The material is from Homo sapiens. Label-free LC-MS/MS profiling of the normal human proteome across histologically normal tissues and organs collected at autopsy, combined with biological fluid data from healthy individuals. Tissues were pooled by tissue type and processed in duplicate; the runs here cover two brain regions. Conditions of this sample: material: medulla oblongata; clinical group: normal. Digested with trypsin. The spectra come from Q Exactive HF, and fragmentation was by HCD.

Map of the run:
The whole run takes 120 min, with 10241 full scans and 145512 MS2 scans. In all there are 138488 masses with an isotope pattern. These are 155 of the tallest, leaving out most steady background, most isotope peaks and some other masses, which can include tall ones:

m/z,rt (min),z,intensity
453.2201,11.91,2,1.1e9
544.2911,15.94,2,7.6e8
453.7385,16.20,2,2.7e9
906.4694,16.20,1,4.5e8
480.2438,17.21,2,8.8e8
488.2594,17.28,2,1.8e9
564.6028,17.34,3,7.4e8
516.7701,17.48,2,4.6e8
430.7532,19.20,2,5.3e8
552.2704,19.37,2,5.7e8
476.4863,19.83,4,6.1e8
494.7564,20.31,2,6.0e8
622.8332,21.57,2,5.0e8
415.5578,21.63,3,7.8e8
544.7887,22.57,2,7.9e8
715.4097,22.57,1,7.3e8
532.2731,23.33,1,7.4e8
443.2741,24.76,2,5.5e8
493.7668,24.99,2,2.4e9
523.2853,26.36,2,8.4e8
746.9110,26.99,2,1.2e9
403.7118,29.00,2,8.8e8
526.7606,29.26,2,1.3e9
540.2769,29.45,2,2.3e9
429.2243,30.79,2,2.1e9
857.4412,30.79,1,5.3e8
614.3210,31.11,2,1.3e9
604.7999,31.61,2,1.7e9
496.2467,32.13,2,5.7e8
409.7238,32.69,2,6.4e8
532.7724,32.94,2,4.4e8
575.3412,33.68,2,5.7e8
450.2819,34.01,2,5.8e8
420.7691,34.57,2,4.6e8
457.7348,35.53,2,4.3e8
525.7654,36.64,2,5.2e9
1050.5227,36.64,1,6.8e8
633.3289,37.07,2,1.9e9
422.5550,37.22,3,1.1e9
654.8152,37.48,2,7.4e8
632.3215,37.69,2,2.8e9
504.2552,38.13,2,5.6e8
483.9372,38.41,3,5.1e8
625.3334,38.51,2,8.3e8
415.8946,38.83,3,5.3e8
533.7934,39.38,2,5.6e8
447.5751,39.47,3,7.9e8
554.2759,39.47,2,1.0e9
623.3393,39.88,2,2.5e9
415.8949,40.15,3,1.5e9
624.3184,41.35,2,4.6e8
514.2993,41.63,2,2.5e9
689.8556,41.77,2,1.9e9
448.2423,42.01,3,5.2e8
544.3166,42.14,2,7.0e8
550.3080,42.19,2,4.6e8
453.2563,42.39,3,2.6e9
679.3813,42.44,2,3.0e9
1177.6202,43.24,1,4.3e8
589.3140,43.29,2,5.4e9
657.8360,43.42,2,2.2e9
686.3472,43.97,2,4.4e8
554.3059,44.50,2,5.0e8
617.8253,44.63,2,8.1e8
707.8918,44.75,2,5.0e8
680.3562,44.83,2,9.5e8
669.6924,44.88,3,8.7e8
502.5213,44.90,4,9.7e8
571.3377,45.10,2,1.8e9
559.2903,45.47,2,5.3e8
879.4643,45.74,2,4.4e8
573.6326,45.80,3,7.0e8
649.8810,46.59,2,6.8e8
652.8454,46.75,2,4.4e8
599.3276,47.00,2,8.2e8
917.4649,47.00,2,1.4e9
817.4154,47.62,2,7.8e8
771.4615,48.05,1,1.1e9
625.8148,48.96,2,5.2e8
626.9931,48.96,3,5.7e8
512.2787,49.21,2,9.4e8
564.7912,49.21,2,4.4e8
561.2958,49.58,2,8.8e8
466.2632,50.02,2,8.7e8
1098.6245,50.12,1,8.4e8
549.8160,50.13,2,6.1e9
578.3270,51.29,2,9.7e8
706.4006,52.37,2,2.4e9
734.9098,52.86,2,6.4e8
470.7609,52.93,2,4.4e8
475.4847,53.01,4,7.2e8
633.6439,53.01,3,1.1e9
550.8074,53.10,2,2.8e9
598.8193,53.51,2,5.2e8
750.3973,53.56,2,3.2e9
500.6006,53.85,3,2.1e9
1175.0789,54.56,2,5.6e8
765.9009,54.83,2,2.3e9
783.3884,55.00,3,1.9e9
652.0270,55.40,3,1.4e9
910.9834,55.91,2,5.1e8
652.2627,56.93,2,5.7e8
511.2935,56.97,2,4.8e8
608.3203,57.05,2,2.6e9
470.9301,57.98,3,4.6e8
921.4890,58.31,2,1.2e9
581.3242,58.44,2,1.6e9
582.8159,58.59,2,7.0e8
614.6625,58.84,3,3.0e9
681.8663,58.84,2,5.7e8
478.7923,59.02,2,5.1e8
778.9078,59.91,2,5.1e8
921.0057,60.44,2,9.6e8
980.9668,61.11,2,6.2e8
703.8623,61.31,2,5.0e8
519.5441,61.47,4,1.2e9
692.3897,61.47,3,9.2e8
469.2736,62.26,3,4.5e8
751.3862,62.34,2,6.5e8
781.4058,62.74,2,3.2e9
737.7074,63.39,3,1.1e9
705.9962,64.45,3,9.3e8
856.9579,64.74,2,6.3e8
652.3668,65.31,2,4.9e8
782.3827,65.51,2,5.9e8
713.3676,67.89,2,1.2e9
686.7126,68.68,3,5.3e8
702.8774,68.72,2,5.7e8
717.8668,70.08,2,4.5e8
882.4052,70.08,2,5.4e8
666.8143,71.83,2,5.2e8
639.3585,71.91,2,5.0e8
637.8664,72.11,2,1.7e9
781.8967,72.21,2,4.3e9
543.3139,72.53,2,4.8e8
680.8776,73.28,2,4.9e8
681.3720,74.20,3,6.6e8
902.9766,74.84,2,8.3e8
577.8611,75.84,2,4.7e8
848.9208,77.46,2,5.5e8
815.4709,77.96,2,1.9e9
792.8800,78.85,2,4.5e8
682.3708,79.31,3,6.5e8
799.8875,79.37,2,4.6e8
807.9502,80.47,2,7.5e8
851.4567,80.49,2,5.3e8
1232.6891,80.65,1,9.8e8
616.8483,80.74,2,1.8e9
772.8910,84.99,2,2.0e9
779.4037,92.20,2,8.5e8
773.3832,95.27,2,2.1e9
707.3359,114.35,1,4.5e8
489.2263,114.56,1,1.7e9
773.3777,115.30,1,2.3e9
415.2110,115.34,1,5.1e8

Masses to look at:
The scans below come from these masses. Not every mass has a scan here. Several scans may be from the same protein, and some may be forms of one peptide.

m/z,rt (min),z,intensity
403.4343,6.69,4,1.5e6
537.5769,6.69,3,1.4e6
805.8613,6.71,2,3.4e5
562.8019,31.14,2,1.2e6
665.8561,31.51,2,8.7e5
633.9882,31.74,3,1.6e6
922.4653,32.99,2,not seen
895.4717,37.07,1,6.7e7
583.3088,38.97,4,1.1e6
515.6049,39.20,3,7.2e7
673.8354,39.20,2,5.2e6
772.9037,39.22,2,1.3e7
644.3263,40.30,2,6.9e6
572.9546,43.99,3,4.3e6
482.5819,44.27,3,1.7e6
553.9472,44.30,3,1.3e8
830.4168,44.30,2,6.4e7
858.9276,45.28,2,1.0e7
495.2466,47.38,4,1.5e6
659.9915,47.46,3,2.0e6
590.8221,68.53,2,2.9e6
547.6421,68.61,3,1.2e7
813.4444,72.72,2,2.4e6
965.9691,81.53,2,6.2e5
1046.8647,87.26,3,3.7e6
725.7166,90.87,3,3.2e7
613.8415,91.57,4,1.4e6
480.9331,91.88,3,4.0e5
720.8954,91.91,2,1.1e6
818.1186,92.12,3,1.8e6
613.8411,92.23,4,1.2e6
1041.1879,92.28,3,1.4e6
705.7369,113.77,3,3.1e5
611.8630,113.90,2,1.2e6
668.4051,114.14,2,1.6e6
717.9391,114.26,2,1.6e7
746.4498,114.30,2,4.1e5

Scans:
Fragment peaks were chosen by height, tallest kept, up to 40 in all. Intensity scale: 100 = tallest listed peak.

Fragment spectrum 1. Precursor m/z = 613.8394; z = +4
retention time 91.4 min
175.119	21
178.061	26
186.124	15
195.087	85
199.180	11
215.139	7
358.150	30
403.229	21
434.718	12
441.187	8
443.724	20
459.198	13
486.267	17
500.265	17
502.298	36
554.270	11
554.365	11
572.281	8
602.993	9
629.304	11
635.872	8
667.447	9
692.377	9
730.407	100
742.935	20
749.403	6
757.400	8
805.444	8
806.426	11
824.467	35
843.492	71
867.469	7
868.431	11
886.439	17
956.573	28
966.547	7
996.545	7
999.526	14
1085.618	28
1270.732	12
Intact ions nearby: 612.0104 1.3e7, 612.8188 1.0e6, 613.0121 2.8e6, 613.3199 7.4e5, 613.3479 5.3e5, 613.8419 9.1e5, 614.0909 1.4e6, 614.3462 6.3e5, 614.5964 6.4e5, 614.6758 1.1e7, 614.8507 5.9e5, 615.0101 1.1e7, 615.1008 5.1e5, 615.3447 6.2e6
Matched peaks: none made
Assignment: no reliable match

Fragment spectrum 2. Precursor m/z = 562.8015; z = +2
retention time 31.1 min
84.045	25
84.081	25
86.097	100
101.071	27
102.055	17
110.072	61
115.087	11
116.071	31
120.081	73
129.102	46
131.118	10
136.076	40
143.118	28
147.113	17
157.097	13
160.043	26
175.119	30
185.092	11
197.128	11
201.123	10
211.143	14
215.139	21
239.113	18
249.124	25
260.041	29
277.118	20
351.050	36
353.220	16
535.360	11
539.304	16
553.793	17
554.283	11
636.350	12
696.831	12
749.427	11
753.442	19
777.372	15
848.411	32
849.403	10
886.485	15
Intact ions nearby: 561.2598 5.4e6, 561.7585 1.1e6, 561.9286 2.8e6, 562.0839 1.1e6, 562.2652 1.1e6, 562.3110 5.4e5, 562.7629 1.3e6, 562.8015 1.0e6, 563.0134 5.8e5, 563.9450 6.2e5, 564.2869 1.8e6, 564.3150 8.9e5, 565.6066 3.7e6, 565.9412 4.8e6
Matched peaks: imm. L/I = 86.10, imm. F = 120.08, imm. H = 110.07, y1 = 175.12, b2 = 239.11, prec-H2O^2 = 553.79, y8 = 886.49, y6 = 636.35, y7 = 749.43, prec-NH3^2 = 554.28
Assignment: HTHLAVSFGR
Confidence: 0.90
From: Immunoglobulin superfamily member 8 (IGSF8, Q969P0)

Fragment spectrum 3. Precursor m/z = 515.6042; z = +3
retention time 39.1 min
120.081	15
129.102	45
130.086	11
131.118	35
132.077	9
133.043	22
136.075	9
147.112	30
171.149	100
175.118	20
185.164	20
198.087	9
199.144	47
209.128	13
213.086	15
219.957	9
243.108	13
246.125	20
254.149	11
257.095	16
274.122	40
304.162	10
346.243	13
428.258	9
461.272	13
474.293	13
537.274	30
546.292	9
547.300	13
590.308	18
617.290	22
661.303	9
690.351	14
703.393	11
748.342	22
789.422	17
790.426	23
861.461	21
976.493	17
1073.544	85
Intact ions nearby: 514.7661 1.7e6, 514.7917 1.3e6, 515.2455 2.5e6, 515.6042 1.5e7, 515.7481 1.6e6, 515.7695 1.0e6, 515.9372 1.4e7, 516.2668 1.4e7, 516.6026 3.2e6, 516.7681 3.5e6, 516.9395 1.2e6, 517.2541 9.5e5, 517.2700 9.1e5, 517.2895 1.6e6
Matched peaks: a2 = 171.15, y10 = 1073.54, b2 = 199.14, y1-H2O = 129.10, int(IC[+57.0215]) = 274.12, y1 = 147.11, y10^2 = 537.27, y7 = 790.43, imm. C(cam) = 133.04, y11^2 = 617.29, y8 = 861.46, int(IC[+57.0215]-CO) = 246.13, y5 = 590.31, y9 = 976.49, int(PD) = 213.09, y3 = 346.24, y4 = 461.27, y6 = 703.39, y1-NH3 = 130.09
Assignment: VVIC[+57.0215]PDASLEDAKK
Confidence: 0.99
From: Parkinson disease protein 7 (PARK7, Q99497)

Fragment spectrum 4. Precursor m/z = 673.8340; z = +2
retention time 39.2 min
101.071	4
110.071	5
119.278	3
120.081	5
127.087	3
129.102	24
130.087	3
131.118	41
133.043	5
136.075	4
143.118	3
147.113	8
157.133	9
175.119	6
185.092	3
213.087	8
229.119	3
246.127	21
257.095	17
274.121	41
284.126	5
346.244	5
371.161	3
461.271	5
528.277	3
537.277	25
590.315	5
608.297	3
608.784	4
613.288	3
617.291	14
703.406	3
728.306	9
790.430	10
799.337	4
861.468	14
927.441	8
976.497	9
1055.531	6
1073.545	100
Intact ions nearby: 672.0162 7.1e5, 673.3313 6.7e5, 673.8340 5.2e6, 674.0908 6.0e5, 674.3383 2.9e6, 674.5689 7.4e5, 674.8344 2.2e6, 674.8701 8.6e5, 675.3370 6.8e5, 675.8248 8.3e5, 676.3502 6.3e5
Against scan 3, this peptide measures about 198.14 Da lighter. The two peak together, so the shorter may have broken off the longer in the ion source. Recurring here: scan 3's y5, y6, y7, y8, y9, y10, y10^2 and y11^2.
Matched peaks: y10 = 1073.55, b2 = 274.12, y10^2 = 537.28, y1-H2O = 129.10, a2 = 246.13, y8 = 861.47, y11^2 = 617.29, y7 = 790.43, y9 = 976.50, int(PD) = 213.09, y1 = 147.11, y10-H2O = 1055.53, imm. C(cam) = 133.04, int(PDA) = 284.13, y4 = 461.27, y3 = 346.24, y5 = 590.32, y11-NH3^2 = 608.78, y6 = 703.41, y1-NH3 = 130.09, y10-H2O^2 = 528.28, int(PD-CO) = 185.09
Assignment: IC[+57.0215]PDASLEDAKK
Confidence: 0.99
From: Parkinson disease protein 7 (PARK7, Q99497)

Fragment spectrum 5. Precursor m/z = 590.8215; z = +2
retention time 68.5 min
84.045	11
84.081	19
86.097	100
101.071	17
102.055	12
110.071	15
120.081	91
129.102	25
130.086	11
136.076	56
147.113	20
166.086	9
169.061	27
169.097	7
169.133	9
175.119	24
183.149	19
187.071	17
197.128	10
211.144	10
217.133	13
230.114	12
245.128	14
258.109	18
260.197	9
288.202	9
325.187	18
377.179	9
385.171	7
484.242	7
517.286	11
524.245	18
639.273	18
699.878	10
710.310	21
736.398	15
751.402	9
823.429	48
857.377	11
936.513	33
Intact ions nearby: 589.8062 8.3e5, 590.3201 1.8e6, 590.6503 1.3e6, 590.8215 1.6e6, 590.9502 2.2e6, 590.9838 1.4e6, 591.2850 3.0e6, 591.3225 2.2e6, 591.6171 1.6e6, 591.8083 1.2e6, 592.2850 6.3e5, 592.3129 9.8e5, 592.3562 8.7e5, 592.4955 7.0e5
Matched peaks: imm. L/I = 86.10, imm. F = 120.08, imm. Y = 136.08, y7 = 823.43, y8 = 936.51, y1 = 175.12, int(PL-CO) = 183.15, y6 = 736.40, b2 = 245.13, a2 = 217.13, imm. E = 102.06, y9^2 = 517.29, imm. E-H2O = 84.05, int(PL) = 211.14, y2 = 288.20
Assignment: FPLSGYVELR
Confidence: 0.99
From: NADH dehydrogenase [ubiquinone] iron-sulfur protein 3, mitochondrial (NDUFS3, O75489)

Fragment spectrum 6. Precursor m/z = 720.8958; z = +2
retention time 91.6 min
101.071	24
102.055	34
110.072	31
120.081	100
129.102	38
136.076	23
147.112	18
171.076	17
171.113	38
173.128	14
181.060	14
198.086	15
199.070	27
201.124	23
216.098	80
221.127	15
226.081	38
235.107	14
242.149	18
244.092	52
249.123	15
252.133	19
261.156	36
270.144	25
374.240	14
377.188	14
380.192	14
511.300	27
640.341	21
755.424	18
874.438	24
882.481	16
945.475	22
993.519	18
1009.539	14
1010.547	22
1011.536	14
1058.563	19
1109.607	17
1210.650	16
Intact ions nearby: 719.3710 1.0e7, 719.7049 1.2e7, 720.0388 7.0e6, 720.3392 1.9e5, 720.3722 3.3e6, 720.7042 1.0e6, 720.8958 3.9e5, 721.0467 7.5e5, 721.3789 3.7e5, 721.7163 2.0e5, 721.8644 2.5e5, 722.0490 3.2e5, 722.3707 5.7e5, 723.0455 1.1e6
Matched peaks: imm. F = 120.08, a2 = 171.11, y1-H2O = 129.10, imm. E = 102.06, imm. H = 110.07, b3 = 270.14, y8 = 874.44, y9 = 945.48, y10 = 1058.56, b3-H2O = 252.13, a3 = 242.15, y1 = 147.11, int(HEI) = 380.19
Assignment: PTALLAHEIGFGSK
Confidence: 0.85
From: Parkinson disease protein 7 (PARK7, Q99497)

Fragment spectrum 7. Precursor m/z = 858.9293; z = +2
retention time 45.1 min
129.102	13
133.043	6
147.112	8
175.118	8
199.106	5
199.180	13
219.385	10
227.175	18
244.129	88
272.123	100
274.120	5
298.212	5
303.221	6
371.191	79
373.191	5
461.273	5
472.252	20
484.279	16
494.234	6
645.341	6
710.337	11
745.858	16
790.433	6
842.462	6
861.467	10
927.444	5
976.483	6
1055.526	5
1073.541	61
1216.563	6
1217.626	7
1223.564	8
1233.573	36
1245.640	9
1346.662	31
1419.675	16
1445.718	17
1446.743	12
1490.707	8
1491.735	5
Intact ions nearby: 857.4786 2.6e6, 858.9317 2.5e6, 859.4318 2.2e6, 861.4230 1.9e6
Relative to scan 3, this peptide measures about 172.05 Da heavier. Recurring here: that scan's y1, y4, y7, y8, y9 and y10. Shifted by that mass: scan 3's b2 to 371.19 (b3 here).
Matched peaks: b2 = 272.12, a2 = 244.13, b3 = 371.19, y10 = 1073.54, y11 = 1233.57, y12 = 1346.66, y13 = 1445.72, b4 = 484.28, y1-H2O = 129.10, y8 = 861.47, y1 = 147.11, y11-NH3 = 1216.56, y9 = 976.48, y7 = 790.43, imm. C(cam) = 133.04, int(VIC[+57.0215]) = 373.19, int(IC[+57.0215]) = 274.12, y4 = 461.27, y10-H2O = 1055.53
Assignment: [+57.0215]-DVVIC[+57.0215]PDASLEDAKK
Confidence: 0.70
From: Parkinson disease protein 7 (PARK7, Q99497), if the peptide is right

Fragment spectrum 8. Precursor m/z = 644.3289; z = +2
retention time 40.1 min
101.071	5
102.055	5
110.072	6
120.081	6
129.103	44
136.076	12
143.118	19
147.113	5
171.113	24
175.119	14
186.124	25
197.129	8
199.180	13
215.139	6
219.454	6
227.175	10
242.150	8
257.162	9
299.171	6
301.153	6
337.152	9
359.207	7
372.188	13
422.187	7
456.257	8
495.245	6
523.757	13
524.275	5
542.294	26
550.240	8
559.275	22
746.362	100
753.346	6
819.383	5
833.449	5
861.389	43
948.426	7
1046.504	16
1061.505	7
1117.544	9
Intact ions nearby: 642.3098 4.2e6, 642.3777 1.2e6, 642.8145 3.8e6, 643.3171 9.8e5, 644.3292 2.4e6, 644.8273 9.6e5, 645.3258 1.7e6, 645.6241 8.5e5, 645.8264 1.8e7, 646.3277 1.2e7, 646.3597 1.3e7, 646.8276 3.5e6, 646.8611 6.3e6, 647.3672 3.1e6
Matched peaks: y6 = 746.36, y7 = 861.39, b6 = 542.29, int(GK) = 186.12, b2 = 171.11, y10^2 = 559.28, a2 = 143.12, y9 = 1046.50, y1 = 175.12, int(AGKD) = 372.19, y9^2 = 523.76, int(AGK) = 257.16, y10 = 1117.54, y4 = 550.24, int(PV) = 197.13, b3 = 242.15, y8^2 = 495.25, b4 = 299.17, int(GKD) = 301.15, imm. Q = 101.07
Assignment: GLAGKDPVQC[+57.0215]SR
Confidence: 0.99
From: Parkinson disease protein 7 (PARK7, Q99497)

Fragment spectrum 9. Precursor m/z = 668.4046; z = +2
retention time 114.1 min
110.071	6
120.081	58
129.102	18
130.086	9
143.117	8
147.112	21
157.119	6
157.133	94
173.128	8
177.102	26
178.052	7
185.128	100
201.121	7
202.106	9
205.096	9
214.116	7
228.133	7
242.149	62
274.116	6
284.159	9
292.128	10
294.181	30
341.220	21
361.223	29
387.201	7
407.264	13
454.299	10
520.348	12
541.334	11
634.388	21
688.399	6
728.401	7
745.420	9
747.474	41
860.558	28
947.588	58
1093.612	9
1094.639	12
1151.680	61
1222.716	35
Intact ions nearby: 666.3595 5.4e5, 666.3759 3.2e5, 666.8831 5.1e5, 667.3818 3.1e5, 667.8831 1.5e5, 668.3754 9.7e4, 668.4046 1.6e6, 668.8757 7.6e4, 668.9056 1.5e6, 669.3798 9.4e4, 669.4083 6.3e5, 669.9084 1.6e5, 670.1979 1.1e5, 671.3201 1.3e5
Matched peaks: b2 = 185.13, a2 = 157.13, b3 = 242.15, y10 = 1151.68, imm. F = 120.08, y8 = 947.59, y6 = 747.47, y11 = 1222.72, y2 = 294.18, y7 = 860.56, int(GF-CO) = 177.10, y5 = 634.39, y1 = 147.11, int(LLN) = 341.22, y1-H2O = 129.10, y3 = 407.26, y4 = 520.35, int(GFS) = 292.13, int(LLNL) = 454.30, y1-NH3 = 130.09, int(GF) = 205.10, int(SL-CO) = 173.13, int(SL) = 201.12, int(LN) = 228.13, int(GFS-H2O) = 274.12
Assignment: IAGFSLLNLLFK
Confidence: 0.99
From: Synaptic vesicle membrane protein VAT-1 homolog-like (VAT1L, Q9HCJ6)

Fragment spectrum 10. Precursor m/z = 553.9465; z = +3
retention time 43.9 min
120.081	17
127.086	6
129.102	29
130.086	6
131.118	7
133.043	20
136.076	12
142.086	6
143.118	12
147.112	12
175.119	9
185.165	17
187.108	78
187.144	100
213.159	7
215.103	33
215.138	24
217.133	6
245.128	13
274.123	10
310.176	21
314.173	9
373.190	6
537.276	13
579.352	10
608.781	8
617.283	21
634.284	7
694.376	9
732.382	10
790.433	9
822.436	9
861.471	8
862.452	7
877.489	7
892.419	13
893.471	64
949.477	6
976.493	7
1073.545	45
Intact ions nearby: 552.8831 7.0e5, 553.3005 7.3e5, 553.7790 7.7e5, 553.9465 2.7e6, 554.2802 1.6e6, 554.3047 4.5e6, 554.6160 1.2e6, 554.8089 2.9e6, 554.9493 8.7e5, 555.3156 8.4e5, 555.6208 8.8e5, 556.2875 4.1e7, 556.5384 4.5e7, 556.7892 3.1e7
Against scan 3, the neutral mass is about 115.03 Da heavier. Recurring here: that scan's y1, y7, y8, y9, y10, y10^2 and y11^2. Moved by the same mass: scan 3's b2 to 314.17 (b3 here).
Matched peaks: a2 = 187.11, y10 = 1073.55, b2 = 215.10, y1-H2O = 129.10, y11^2 = 617.28, imm. C(cam) = 133.04, y10^2 = 537.28, y1 = 147.11, y7 = 790.43, b3 = 314.17, y8 = 861.47, y11-NH3^2 = 608.78, y9 = 976.49, int(VIC[+57.0215]) = 373.19, y1-NH3 = 130.09
Assignment: DVVIC[+57.0215]PDASLEDAKK
Confidence: 0.99
From: Parkinson disease protein 7 (PARK7, Q99497)
Looks chimeric with: TIAQDYGVLK [z=2] - b2 = 215.14, y5 = 579.35, y6 = 694.38, y7 = 822.44, y8 = 893.47

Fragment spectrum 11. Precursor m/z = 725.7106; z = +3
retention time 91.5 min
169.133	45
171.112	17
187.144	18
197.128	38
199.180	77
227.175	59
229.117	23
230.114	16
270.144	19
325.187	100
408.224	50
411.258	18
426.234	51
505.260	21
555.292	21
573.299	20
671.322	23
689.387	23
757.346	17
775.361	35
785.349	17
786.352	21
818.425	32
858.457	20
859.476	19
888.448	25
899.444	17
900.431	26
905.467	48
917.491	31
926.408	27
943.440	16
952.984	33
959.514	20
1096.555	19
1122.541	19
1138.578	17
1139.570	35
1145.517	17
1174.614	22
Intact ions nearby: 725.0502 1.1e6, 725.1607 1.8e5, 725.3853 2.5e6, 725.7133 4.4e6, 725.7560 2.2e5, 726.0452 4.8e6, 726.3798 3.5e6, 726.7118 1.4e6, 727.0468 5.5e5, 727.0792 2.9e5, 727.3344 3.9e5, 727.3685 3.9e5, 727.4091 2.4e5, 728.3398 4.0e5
Matched peaks: y8 = 818.43, y9 = 917.49, y7 = 689.39, y12 = 1174.61, y5 = 505.26, b4 = 411.26, a2 = 171.11, b11 = 1145.52
Assignment: TPLVPGFEC[+57.0215]SGIVEALGDSVK
Confidence: 0.90
From: Synaptic vesicle membrane protein VAT-1 homolog-like (VAT1L, Q9HCJ6)

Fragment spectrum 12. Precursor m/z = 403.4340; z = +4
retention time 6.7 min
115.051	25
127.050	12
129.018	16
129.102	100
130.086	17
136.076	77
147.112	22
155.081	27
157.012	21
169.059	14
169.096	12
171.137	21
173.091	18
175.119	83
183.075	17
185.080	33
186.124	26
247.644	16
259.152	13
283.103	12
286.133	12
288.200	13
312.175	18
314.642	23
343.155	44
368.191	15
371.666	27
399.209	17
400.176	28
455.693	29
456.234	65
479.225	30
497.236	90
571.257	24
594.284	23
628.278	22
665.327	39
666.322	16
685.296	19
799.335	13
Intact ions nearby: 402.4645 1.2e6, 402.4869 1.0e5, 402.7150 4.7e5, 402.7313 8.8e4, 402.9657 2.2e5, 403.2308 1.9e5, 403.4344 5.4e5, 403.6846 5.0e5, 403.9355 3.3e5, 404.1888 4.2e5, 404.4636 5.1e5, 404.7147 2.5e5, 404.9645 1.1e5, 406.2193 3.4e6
Matched peaks: b5-H2O = 497.24, y1 = 175.12, y4 = 456.23, y7^2 = 343.16, b7-H2O = 665.33, y10-H2O^2 = 455.69, y9^2 = 400.18, y8^2 = 371.67, int(GK) = 186.12, int(GG) = 115.05, y5 = 571.26, b6-H2O = 594.28, y6^2 = 314.64, y6 = 628.28, y7 = 685.30, a2 = 173.09, y2 = 312.18, b2-H2O = 183.08, y3 = 399.21, b7-NH3 = 666.32, b4-H2O = 368.19, y9 = 799.34, int(PA) = 169.10, y5^2 = 286.13
Assignment: EAGKEPAEGGGGDGSHR
Confidence: 0.99
From: Synaptic vesicle membrane protein VAT-1 homolog-like (VAT1L, Q9HCJ6)

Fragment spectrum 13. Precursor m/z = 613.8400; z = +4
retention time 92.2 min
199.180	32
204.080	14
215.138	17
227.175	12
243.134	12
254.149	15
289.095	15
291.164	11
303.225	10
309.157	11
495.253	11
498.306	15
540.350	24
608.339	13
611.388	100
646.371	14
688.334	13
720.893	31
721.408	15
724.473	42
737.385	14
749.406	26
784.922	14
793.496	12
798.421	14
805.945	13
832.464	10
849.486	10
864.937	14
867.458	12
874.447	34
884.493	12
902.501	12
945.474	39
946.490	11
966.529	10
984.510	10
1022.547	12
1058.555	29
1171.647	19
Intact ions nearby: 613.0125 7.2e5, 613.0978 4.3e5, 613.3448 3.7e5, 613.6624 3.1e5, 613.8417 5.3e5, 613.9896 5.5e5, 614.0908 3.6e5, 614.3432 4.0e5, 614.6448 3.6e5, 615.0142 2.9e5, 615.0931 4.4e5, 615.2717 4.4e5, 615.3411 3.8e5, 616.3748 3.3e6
Relative to scan 6, this peptide measures about 1011.55 Da heavier. The peaks in common include that scan's y8, y9 and y10.
Matched peaks: b6 = 611.39, b7 = 724.47, y9 = 945.47, y8 = 874.45, int(LI-CO) = 199.18, y14^2 = 720.89, y10 = 1058.56, y15^2 = 749.41, b5 = 540.35, y11 = 1171.65, int(EI-CO) = 215.14, int(C[+57.0215]AG) = 289.10, b21^3 = 721.41, y17^2 = 864.94, y16^2 = 784.92, y7 = 737.39, y6 = 608.34, int(EI) = 243.13, b8 = 884.49, int(LI) = 227.18, y3 = 291.16, y5 = 495.25, b17-H2O^2 = 849.49
Assignment: [+57.0215]-KGLIAAIC[+57.0215]AGPTALLAHEIGFGSK
Confidence: 0.55
Other possibilities: K[+57.0215]GLIAAIC[+57.0215]AGPTALLAHEIGFGSK 0.10
From: Parkinson disease protein 7 (PARK7, Q99497), if the peptide is right

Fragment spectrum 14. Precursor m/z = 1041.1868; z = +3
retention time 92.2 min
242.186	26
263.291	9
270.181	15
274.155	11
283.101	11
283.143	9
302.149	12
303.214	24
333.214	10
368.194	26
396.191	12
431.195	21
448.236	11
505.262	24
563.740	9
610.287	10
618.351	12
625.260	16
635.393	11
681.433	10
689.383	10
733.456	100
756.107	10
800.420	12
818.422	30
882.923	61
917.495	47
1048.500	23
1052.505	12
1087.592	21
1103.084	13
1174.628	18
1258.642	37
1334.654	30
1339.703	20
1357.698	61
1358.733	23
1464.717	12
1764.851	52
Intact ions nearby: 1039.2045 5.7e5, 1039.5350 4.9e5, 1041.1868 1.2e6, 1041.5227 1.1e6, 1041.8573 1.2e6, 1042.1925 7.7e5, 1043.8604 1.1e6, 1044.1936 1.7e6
Relative to scan 11, the neutral mass is about 946.43 Da heavier. Recurring here: that scan's y5, y7, y8, y9 and y12. Moved by the same mass: that scan's b4 to 1357.70 (b13 here).
Matched peaks: b13 = 1357.70, y17^2 = 882.92, y17 = 1764.85, y9 = 917.50, b12 = 1258.64, y13 = 1334.65, y8 = 818.42, a4 = 368.19, y5 = 505.26, b10 = 1048.50, int(PGFE) = 431.20, y11 = 1087.59, b13-H2O = 1339.70, y12 = 1174.63, b6 = 625.26, int(GIV) = 270.18, y6 = 618.35, b4 = 396.19, y8-H2O = 800.42, int(PGF) = 302.15, b3 = 283.10, y4 = 448.24, y7 = 689.38, y3 = 333.21
Assignment: [-17.0265]-QGNIDNPPKTPLVPGFEC[+57.0215]SGIVEALGDSVK
Confidence: 0.99
From: Synaptic vesicle membrane protein VAT-1 homolog-like (VAT1L, Q9HCJ6)

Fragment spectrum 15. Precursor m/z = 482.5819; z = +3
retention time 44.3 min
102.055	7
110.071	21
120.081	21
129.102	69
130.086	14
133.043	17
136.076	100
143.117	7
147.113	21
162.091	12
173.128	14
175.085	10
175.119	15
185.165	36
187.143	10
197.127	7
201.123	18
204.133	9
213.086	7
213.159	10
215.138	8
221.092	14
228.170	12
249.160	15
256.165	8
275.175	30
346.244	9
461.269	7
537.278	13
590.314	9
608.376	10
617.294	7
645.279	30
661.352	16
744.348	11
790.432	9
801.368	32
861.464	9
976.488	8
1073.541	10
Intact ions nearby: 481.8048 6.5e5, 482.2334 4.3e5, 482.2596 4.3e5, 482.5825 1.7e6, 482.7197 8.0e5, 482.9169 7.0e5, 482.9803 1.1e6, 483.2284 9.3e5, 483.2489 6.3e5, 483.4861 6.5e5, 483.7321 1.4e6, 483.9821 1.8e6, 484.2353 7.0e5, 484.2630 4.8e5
Against scan 3, the neutral mass is about 99.07 Da lighter. Recurring here: that scan's y4, y5, y7, y8, y9, y10, y10^2 and y11^2.
Matched peaks: y1-H2O = 129.10, a2 = 185.17, y1 = 147.11, imm. C(cam) = 133.04, y1-NH3 = 130.09, y10^2 = 537.28, b2 = 213.16, y10 = 1073.54, y5 = 590.31, y7 = 790.43, y3 = 346.24, y8 = 861.46, y9 = 976.49, y11^2 = 617.29, imm. E = 102.06, y4 = 461.27
Assignment: VIC[+57.0215]PDASLEDAKK
Confidence: 0.99
From: Parkinson disease protein 7 (PARK7, Q99497)

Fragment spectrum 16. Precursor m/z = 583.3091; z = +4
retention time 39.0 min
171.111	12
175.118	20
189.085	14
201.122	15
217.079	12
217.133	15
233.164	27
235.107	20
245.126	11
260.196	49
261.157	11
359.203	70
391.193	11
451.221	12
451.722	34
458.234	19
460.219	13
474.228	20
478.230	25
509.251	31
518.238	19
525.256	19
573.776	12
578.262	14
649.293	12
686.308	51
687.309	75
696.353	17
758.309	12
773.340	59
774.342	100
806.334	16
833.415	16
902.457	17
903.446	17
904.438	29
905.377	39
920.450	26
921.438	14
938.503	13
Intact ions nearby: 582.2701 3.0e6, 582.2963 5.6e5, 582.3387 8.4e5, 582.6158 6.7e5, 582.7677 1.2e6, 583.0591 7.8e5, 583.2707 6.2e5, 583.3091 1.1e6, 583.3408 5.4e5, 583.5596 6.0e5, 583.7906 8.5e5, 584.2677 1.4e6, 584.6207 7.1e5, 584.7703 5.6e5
Matched peaks: none made
Assignment: not identified

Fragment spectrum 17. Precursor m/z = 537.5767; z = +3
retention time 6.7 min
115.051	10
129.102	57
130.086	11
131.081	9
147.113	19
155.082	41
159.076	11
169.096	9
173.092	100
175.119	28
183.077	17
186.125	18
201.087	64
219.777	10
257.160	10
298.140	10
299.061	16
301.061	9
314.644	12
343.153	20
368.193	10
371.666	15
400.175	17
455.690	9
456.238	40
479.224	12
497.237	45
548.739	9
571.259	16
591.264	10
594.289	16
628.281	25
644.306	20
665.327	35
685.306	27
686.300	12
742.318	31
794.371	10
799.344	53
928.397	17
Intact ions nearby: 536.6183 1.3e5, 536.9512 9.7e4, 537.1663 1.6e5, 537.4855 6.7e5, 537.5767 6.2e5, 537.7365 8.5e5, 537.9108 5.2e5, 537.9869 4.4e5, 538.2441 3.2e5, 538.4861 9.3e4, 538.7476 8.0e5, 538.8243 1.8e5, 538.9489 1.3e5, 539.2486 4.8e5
The same neutral mass as scan 12, at another charge and at about the same time. Recurring here: that scan's y5, y6, y6^2, y7, y7^2, y8^2, y9 and y9^2.
Matched peaks: a2 = 173.09, b2 = 201.09, y9 = 799.34, b5-H2O = 497.24, y4 = 456.24, b7-H2O = 665.33, y8 = 742.32, y1 = 175.12, y7 = 685.31, y6 = 628.28, y7^2 = 343.15, int(GK) = 186.13, y9^2 = 400.18, b2-H2O = 183.08, y10 = 928.40, b6-H2O = 594.29, y5 = 571.26, y8^2 = 371.67, y6^2 = 314.64, int(GG) = 115.05, b6-NH3^2 = 298.14, b4-H2O = 368.19, b8-H2O = 794.37, int(AGK) = 257.16, y10-H2O^2 = 455.69, int(PA) = 169.10, y12^2 = 548.74
Assignment: EAGKEPAEGGGGDGSHR
Confidence: 0.99
From: Synaptic vesicle membrane protein VAT-1 homolog-like (VAT1L, Q9HCJ6)

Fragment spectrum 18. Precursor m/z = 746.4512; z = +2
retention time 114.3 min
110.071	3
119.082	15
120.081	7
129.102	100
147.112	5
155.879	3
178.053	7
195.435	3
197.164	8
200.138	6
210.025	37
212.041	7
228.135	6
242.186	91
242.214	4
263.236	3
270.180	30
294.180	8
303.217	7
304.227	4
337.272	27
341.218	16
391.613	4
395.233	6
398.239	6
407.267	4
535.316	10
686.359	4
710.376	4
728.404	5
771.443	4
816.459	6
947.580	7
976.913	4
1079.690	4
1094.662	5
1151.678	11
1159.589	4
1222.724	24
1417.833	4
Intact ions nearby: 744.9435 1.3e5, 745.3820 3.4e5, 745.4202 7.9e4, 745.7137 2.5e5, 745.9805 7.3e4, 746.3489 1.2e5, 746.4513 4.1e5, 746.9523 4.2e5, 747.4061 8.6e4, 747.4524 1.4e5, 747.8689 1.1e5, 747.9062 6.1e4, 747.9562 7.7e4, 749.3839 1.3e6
Relative to scan 9, this peptide measures about 156.09 Da heavier. The peaks in common include scan 9's y1, y2, y3, y8, y10 and y11. Moved by the same mass: scan 9's b2 to 341.22 (b3 here), b3 to 398.24 (b4 here).
Matched peaks: a1 = 129.10, a2 = 242.19, b2 = 270.18, y11 = 1222.72, b3 = 341.22, y10 = 1151.68, y2 = 294.18, imm. F = 120.08, y8 = 947.58, int(LN) = 228.14, int(LN-CO) = 200.14, b4 = 398.24, y1 = 147.11, y9 = 1094.66, y3 = 407.27
Assignment: [+57.0215]-VIAGFSLLNLLFK
Confidence: 0.70
From: Synaptic vesicle membrane protein VAT-1 homolog-like (VAT1L, Q9HCJ6), if the peptide is right

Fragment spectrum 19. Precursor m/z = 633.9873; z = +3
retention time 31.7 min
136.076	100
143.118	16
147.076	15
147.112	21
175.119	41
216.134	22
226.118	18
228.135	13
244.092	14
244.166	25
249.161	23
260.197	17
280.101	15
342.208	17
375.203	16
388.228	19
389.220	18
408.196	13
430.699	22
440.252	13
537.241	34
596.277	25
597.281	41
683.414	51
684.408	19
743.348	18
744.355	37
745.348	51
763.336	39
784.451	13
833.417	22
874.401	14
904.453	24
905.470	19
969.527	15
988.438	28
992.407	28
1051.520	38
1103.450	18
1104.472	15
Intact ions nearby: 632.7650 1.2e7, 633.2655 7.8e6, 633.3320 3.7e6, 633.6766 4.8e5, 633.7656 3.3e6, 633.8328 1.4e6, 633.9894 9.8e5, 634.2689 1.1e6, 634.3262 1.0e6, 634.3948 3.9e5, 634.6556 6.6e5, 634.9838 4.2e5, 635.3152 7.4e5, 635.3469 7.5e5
Matched peaks: y7 = 683.41, b6 = 763.34, b4 = 537.24, b9 = 988.44, y2 = 244.17, b7^2 = 430.70, y1 = 147.11, int(PAG) = 226.12, y7^2 = 342.21, y11 = 969.53, y8 = 784.45, int(PGATL) = 440.25, b3 = 408.20
Assignment: [+57.0215]-VNHEPEPAGGATPGATLPK
Confidence: 0.45
Other possibilities: VNH[+57.0215]EPEPAGGATPGATLPK 0.25
From: Myc box-dependent-interacting protein 1 (BIN1, O00499), if the peptide is right

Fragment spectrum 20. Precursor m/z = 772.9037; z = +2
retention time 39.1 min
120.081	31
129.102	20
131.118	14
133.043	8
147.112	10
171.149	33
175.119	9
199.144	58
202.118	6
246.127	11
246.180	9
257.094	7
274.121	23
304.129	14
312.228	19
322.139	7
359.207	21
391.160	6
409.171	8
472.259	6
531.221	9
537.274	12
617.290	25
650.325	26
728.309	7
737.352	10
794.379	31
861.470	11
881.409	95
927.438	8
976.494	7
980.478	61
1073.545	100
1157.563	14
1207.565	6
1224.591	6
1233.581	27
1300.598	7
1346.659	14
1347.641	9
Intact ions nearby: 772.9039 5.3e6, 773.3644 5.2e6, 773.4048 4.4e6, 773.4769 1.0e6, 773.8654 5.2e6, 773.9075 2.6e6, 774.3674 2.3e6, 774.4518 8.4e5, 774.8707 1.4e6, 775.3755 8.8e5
The same neutral mass as scan 3, in a different charge state and at about the same time. Recurring here: that scan's b2, y1, y8, y9, y10, y10^2 and y11^2.
Matched peaks: y10 = 1073.55, b2 = 199.14, a2 = 171.15, y11 = 1233.58, y11^2 = 617.29, int(IC[+57.0215]) = 274.12, y1-H2O = 129.10, b3 = 312.23, y12 = 1346.66, y10^2 = 537.27, y8 = 861.47, int(IC[+57.0215]-CO) = 246.13, y1 = 147.11, imm. C(cam) = 133.04, y9 = 976.49, b4 = 472.26
Assignment: VVIC[+57.0215]PDASLEDAKK
Confidence: 0.90
From: Parkinson disease protein 7 (PARK7, Q99497)

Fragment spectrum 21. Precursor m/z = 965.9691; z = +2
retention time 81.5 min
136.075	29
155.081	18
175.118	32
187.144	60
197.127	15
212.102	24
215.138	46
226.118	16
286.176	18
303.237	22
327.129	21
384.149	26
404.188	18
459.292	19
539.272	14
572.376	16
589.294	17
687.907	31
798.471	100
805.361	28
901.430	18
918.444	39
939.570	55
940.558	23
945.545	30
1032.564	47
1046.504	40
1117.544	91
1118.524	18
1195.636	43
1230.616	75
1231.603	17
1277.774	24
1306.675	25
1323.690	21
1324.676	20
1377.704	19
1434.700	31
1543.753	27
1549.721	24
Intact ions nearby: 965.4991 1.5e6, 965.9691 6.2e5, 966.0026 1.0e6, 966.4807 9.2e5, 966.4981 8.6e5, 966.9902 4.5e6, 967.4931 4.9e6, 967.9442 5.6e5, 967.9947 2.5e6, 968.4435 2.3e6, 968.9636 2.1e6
Matched peaks: y9 = 1117.54, y10 = 1230.62, y8 = 1046.50, y7 = 918.44, y1 = 175.12, y12 = 1434.70, y6 = 805.36, int(GPND) = 384.15, y13 = 1549.72, int(PND) = 327.13, y11 = 1377.70, y3 = 404.19, y7-NH3 = 901.43
Assignment: IGPNDGFLAQLC[+57.0215]QLNDR
Confidence: 0.99
From: Dual specificity protein phosphatase 3 (DUSP3, P51452)

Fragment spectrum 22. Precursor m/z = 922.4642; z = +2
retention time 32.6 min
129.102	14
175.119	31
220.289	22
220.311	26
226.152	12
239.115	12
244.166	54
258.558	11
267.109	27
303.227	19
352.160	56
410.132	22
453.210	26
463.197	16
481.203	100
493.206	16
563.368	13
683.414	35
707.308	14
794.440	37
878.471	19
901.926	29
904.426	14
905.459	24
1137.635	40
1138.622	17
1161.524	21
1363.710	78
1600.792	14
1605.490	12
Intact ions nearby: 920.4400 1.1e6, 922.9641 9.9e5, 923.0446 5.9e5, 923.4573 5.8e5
Matched peaks: b4 = 481.20, y15 = 1363.71, b3 = 352.16, y2 = 244.17, y13 = 1137.64, y7 = 683.41, int(HE) = 267.11, a4 = 453.21, b12 = 1161.52, b4-H2O = 463.20, int(HEPE) = 493.21, b6 = 707.31, y1-H2O = 129.10, b17 = 1600.79, int(HE-CO) = 239.12
Assignment: VN[+0.9840]HEPEPAGGATPGATLPK
Confidence: 0.85
From: Myc box-dependent-interacting protein 1 (BIN1, O00499)

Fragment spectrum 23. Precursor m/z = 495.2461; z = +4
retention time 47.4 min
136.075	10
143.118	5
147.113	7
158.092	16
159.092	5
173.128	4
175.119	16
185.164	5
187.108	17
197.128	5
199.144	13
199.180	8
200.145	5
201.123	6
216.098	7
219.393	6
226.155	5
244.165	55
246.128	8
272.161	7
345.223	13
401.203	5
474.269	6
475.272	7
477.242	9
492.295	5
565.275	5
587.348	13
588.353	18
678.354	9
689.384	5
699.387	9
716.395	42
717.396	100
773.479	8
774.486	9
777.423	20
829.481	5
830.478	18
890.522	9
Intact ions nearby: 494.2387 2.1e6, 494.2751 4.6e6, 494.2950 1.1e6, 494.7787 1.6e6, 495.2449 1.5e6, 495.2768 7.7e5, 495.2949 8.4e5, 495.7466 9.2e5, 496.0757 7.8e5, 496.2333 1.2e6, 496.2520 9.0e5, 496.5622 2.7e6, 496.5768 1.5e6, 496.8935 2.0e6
Matched peaks: y1 = 175.12, y1-NH3 = 158.09, y3 = 345.22, b8^2 = 477.24, y4-NH3 = 475.27, y4 = 492.30
Assignment: KLHPTDNFAQSSC[+57.0215]FGLR
Confidence: 0.90
From: Phenazine biosynthesis-like domain-containing protein (PBLD, P30039)

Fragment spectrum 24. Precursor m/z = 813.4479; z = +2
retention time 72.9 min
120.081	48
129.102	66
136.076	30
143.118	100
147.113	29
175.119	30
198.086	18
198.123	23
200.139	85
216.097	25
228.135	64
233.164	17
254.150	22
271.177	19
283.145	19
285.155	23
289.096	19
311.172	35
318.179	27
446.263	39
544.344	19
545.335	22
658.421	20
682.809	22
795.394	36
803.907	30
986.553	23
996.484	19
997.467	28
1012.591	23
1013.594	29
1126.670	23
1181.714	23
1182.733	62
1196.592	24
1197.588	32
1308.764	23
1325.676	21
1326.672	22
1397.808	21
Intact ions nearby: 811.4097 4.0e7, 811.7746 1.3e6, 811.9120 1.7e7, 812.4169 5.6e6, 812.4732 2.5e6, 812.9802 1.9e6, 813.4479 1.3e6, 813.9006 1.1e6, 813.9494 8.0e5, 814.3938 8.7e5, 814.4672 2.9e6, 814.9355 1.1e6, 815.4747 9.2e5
Matched peaks: a1 = 143.12, y1-H2O = 129.10, y4 = 446.26, y1 = 147.11, b2 = 285.16, y9 = 986.55, y5 = 545.34, y6 = 658.42
Assignment: [+57.0215]-LNQNLNDVLVGLEK
Confidence: 0.25
From: Myc box-dependent-interacting protein 1 (BIN1, O00499), if the peptide is right

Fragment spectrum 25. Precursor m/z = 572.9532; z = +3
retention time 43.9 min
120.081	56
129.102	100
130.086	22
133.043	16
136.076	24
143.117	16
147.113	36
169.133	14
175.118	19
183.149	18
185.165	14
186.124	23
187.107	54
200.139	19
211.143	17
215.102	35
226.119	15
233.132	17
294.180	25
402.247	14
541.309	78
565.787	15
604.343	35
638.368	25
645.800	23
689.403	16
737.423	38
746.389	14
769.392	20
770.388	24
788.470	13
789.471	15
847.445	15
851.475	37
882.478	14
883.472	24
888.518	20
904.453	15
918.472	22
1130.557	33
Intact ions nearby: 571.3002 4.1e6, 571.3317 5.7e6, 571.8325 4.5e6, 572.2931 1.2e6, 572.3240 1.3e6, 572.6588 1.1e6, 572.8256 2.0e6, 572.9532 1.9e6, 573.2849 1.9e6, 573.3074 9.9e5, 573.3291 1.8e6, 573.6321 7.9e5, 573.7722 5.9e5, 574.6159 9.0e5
Matched peaks: y1-H2O = 129.10, a2 = 187.11, y1 = 147.11, b2 = 215.10, y10 = 1130.56, y11^2 = 645.80, y8 = 918.47, y1-NH3 = 130.09, imm. C(cam) = 133.04, y10^2 = 565.79, y7 = 847.45
Assignment: DVVIC[+57.0215]PDASLEDAK[+57.0215]K
Confidence: 0.20
Other possibilities: DVVIC[+57.0215]PDASLE[+57.0215]DAKK 0.10; DVVIC[+57.0215]PDASLED[+57.0215]AKK 0.05
From: Parkinson disease protein 7 (PARK7, Q99497), if the peptide is right

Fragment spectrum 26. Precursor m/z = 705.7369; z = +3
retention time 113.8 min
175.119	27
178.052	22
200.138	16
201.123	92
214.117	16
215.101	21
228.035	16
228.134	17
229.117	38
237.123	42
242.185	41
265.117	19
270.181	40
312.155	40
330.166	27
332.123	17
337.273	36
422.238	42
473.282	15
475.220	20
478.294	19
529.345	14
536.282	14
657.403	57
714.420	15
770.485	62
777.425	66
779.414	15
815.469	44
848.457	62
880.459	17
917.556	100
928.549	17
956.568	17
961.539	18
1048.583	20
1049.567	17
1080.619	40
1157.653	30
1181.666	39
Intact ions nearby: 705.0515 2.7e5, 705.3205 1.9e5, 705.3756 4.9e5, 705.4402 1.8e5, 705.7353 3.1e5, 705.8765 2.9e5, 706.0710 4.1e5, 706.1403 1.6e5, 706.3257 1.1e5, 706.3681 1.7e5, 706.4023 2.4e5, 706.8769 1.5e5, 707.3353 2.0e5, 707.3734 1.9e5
Matched peaks: y7 = 815.47, a2 = 242.19, b2 = 270.18, y11 = 1157.65, y1 = 175.12, y8 = 928.55, y6 = 714.42, y4 = 473.28
Assignment: [+57.0215]-VLVGGGTGFIGTALTQLLNAR
Confidence: 0.40
From: Epimerase family protein SDR39U1 (SDR39U1, Q9NRG7), if the peptide is right

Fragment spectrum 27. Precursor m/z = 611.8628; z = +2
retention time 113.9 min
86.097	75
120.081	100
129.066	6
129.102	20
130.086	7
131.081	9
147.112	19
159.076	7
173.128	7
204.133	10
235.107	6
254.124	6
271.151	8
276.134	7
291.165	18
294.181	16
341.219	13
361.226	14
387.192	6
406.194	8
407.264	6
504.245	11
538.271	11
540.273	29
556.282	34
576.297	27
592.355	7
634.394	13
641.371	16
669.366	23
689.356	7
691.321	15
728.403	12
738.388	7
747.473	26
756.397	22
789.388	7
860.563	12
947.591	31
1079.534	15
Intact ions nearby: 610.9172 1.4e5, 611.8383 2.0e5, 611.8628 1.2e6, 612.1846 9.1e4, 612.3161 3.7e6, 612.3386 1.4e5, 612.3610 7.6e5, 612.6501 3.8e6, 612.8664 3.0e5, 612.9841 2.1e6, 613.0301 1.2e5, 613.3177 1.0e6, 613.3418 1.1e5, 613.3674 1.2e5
Compared with scan 9, this peptide measures about 113.08 Da lighter. The peaks in common include that scan's y1, y2, y3, y5, y6, y7 and y8. Moved by the same mass: scan 9's b3 to 129.07 (b2 here).
Matched peaks: imm. F = 120.08, imm. L/I = 86.10, y8 = 947.59, y6 = 747.47, y1-H2O = 129.10, y1 = 147.11, y2 = 294.18, y5 = 634.39, int(LLN) = 341.22, y7 = 860.56, y1-NH3 = 130.09, b3 = 276.13, int(FS) = 235.11, y3 = 407.26, b2 = 129.07
Assignment: AGFSLLNLLFK
Confidence: 0.99
From: Synaptic vesicle membrane protein VAT-1 homolog-like (VAT1L, Q9HCJ6)

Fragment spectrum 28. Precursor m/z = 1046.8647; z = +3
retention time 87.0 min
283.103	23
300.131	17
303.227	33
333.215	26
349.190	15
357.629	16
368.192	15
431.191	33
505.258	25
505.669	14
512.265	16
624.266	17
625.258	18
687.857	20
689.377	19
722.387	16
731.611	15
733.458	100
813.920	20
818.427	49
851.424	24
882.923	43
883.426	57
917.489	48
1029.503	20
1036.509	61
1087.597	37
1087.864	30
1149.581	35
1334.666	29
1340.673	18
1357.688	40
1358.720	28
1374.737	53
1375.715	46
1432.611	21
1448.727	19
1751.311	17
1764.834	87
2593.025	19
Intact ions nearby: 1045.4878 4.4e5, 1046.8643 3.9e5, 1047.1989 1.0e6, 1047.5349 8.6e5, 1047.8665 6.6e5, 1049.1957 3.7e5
Relative to scan 14, this peptide measures about 17.03 Da heavier. The peaks in common include scan 14's y5, y7, y8, y9, y11, y13, y17 and y17^2. Moved by the same mass: scan 14's b3 to 300.13, b13 to 1374.74.
Matched peaks: y17 = 1764.83, y17^2 iso1 = 883.43, b13 = 1374.74, y8 = 818.43, y9 = 917.49, y17^2 = 882.92, b13-NH3 = 1357.69, y11 = 1087.60, int(PGFE) = 431.19, y13 = 1334.67, y3 = 333.22, y5 = 505.26, b3-NH3 = 283.10, y7 = 689.38, b6-NH3 = 625.26, b6-H2O = 624.27, b3 = 300.13
Assignment: QGNIDNPPKTPLVPGFEC[+57.0215]SGIVEALGDSVK
Confidence: 0.90
From: Synaptic vesicle membrane protein VAT-1 homolog-like (VAT1L, Q9HCJ6)

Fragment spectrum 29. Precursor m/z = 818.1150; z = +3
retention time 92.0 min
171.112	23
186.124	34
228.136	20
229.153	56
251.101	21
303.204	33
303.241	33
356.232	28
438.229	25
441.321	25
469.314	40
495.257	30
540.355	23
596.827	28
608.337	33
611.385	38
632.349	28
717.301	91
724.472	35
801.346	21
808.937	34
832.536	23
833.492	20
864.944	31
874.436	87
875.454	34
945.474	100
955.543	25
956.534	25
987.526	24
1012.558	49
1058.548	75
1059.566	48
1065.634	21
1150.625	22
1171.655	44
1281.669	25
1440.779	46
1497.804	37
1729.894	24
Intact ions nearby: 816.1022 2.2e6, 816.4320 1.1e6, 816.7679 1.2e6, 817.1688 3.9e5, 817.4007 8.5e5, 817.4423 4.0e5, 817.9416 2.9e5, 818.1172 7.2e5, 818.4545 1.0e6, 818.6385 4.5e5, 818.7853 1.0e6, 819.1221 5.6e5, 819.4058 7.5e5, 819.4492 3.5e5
Relative to scan 6, this peptide measures about 1011.55 Da heavier. Recurring here: that scan's y8, y9 and y10.
Matched peaks: y9 = 945.47, y8 = 874.44, y10 = 1058.55, b10 = 1012.56, y14 = 1440.78, y11 = 1171.66, b4 = 469.31, b6 = 611.39, y15 = 1497.80, b7 = 724.47, b1 = 186.12, y6 = 608.34, y17^2 = 864.94, y5 = 495.26, b12-H2O^2 = 596.83, b3 = 356.23, b13-H2O^2 = 632.35, y4 = 438.23, a4 = 441.32, b9 = 955.54, int(GL) = 171.11, b5 = 540.36
Assignment: [+57.0215]-KGLIAAIC[+57.0215]AGPTALLAHEIGFGSK
Confidence: 0.70
From: Parkinson disease protein 7 (PARK7, Q99497), if the peptide is right

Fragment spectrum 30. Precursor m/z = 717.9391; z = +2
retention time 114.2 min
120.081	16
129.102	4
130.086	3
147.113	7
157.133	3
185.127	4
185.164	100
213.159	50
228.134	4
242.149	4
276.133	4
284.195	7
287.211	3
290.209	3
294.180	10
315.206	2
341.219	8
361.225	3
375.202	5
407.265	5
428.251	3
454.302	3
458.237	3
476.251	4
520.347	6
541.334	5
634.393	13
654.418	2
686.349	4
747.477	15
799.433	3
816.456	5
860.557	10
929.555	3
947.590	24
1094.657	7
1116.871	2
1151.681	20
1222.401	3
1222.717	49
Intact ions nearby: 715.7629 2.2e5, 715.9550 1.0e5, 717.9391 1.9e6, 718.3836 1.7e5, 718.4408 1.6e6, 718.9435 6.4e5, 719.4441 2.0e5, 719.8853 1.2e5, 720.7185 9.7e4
Against scan 9, the neutral mass is about 99.07 Da heavier. The peaks in common include scan 9's y3, y4, y5, y6, y7, y8, y10 and y11. Moved by the same mass: that scan's b2 to 284.20 (b3 here), b3 to 341.22 (b4 here).
Matched peaks: a2 = 185.16, b2 = 213.16, y11 = 1222.72, y8 = 947.59, y10 = 1151.68, imm. F = 120.08, y6 = 747.48, y5 = 634.39, y7 = 860.56, y2 = 294.18, b4 = 341.22, b3 = 284.20, y1 = 147.11, y9 = 1094.66, y4 = 520.35, y3 = 407.27, int(AGF) = 276.13, int(LN) = 228.13, int(IAG) = 242.15, y1-H2O = 129.10, int(IA) = 185.13, int(LLNL) = 454.30, y1-NH3 = 130.09, int(IA-CO) = 157.13, int(SLLN) = 428.25
Assignment: VIAGFSLLNLLFK
Confidence: 0.99
From: Synaptic vesicle membrane protein VAT-1 homolog-like (VAT1L, Q9HCJ6)

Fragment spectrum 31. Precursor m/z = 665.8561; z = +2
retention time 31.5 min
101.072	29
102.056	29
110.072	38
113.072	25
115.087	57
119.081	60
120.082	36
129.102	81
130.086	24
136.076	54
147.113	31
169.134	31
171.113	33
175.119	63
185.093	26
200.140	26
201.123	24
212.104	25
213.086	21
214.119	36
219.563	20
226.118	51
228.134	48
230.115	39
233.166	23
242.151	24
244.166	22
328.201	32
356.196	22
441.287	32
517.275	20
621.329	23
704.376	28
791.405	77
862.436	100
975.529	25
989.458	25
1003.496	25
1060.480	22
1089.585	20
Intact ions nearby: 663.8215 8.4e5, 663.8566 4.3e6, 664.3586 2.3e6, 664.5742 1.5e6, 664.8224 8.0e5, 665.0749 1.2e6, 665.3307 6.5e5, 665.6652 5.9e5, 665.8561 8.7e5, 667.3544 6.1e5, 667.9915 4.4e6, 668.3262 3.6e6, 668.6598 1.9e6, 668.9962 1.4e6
Matched peaks: y9 = 862.44, y8 = 791.41, y1 = 175.12, int(GGL) = 228.13, int(SAA) = 230.12, b2 = 171.11, a5 = 328.20, imm. Q = 101.07, y7 = 704.38, y10 = 975.53, int(SAA-H2O) = 212.10, b3 = 242.15, b5 = 356.20, y12 = 1089.59
Assignment: LGAGGLASSAATAQR
Confidence: 0.99
From: Proline-rich transmembrane protein 1 (PRRT1, Q99946)

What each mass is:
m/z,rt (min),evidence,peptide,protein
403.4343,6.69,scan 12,EAGKEPAEGGGGDGSHR,VAT1L
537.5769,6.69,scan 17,EAGKEPAEGGGGDGSHR,VAT1L
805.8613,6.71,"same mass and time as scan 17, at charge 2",EAGKEPAEGGGGDGSHR,VAT1L
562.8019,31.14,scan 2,HTHLAVSFGR,IGSF8
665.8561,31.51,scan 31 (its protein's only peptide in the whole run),LGAGGLASSAATAQR,PRRT1 (rests on one peptide)
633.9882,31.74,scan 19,[+57.0215]-VNHEPEPAGGATPGATLPK (only a guess),"BIN1, if the peptide is right"
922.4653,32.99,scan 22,VN[+0.9840]HEPEPAGGATPGATLPK,BIN1
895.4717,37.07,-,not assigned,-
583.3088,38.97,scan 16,not assigned,-
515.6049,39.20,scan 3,VVIC[+57.0215]PDASLEDAKK,PARK7
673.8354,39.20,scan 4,IC[+57.0215]PDASLEDAKK,PARK7
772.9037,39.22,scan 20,VVIC[+57.0215]PDASLEDAKK,PARK7
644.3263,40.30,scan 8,GLAGKDPVQC[+57.0215]SR,PARK7
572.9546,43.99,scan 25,DVVIC[+57.0215]PDASLEDAK[+57.0215]K (only a guess),"PARK7, if the peptide is right"
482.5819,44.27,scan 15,VIC[+57.0215]PDASLEDAKK,PARK7
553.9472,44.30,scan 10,DVVIC[+57.0215]PDASLEDAKK,PARK7
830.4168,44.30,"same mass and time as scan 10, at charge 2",DVVIC[+57.0215]PDASLEDAKK,PARK7
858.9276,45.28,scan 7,[+57.0215]-DVVIC[+57.0215]PDASLEDAKK (uncertain),"PARK7, if the peptide is right"
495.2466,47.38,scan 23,KLHPTDNFAQSSC[+57.0215]FGLR,PBLD
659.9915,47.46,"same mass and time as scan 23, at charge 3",KLHPTDNFAQSSC[+57.0215]FGLR,PBLD
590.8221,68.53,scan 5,FPLSGYVELR,NDUFS3
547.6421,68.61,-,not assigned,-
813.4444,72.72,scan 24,[+57.0215]-LNQNLNDVLVGLEK (only a guess),"BIN1, if the peptide is right"
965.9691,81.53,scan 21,IGPNDGFLAQLC[+57.0215]QLNDR,DUSP3
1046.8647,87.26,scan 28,QGNIDNPPKTPLVPGFEC[+57.0215]SGIVEALGDSVK,VAT1L
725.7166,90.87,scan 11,TPLVPGFEC[+57.0215]SGIVEALGDSVK,VAT1L
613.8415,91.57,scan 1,not assigned,-
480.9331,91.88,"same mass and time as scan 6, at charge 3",PTALLAHEIGFGSK,PARK7
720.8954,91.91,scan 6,PTALLAHEIGFGSK,PARK7
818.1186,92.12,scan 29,[+57.0215]-KGLIAAIC[+57.0215]AGPTALLAHEIGFGSK (uncertain),"PARK7, if the peptide is right"
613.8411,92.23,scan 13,[+57.0215]-KGLIAAIC[+57.0215]AGPTALLAHEIGFGSK (uncertain),"PARK7, if the peptide is right"
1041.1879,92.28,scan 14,[-17.0265]-QGNIDNPPKTPLVPGFEC[+57.0215]SGIVEALGDSVK,VAT1L
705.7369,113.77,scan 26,[+57.0215]-VLVGGGTGFIGTALTQLLNAR (only a guess),"SDR39U1, if the peptide is right"
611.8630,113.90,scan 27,AGFSLLNLLFK,VAT1L
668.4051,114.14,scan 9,IAGFSLLNLLFK,VAT1L
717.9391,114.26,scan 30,VIAGFSLLNLLFK,VAT1L
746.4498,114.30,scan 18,[+57.0215]-VIAGFSLLNLLFK (uncertain),"VAT1L, if the peptide is right"

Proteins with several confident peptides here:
- Scans 3, 4, 6, 8, 10, 15 and 20: 6 peptides of Parkinson disease protein 7 (PARK7, Q99497). These scans cover residues 37-63 and 109-122 of its 189 residues. Scans 7, 13, 25 and 29 may belong here too.
- Scans 9, 11, 12, 14, 17, 27, 28 and 30: 6 peptides of Synaptic vesicle membrane protein VAT-1 homolog-like (VAT1L, Q9HCJ6). These scans cover residues 19-35, 89-118 and 312-324 of its 419 residues. Scan 18 may belong here too.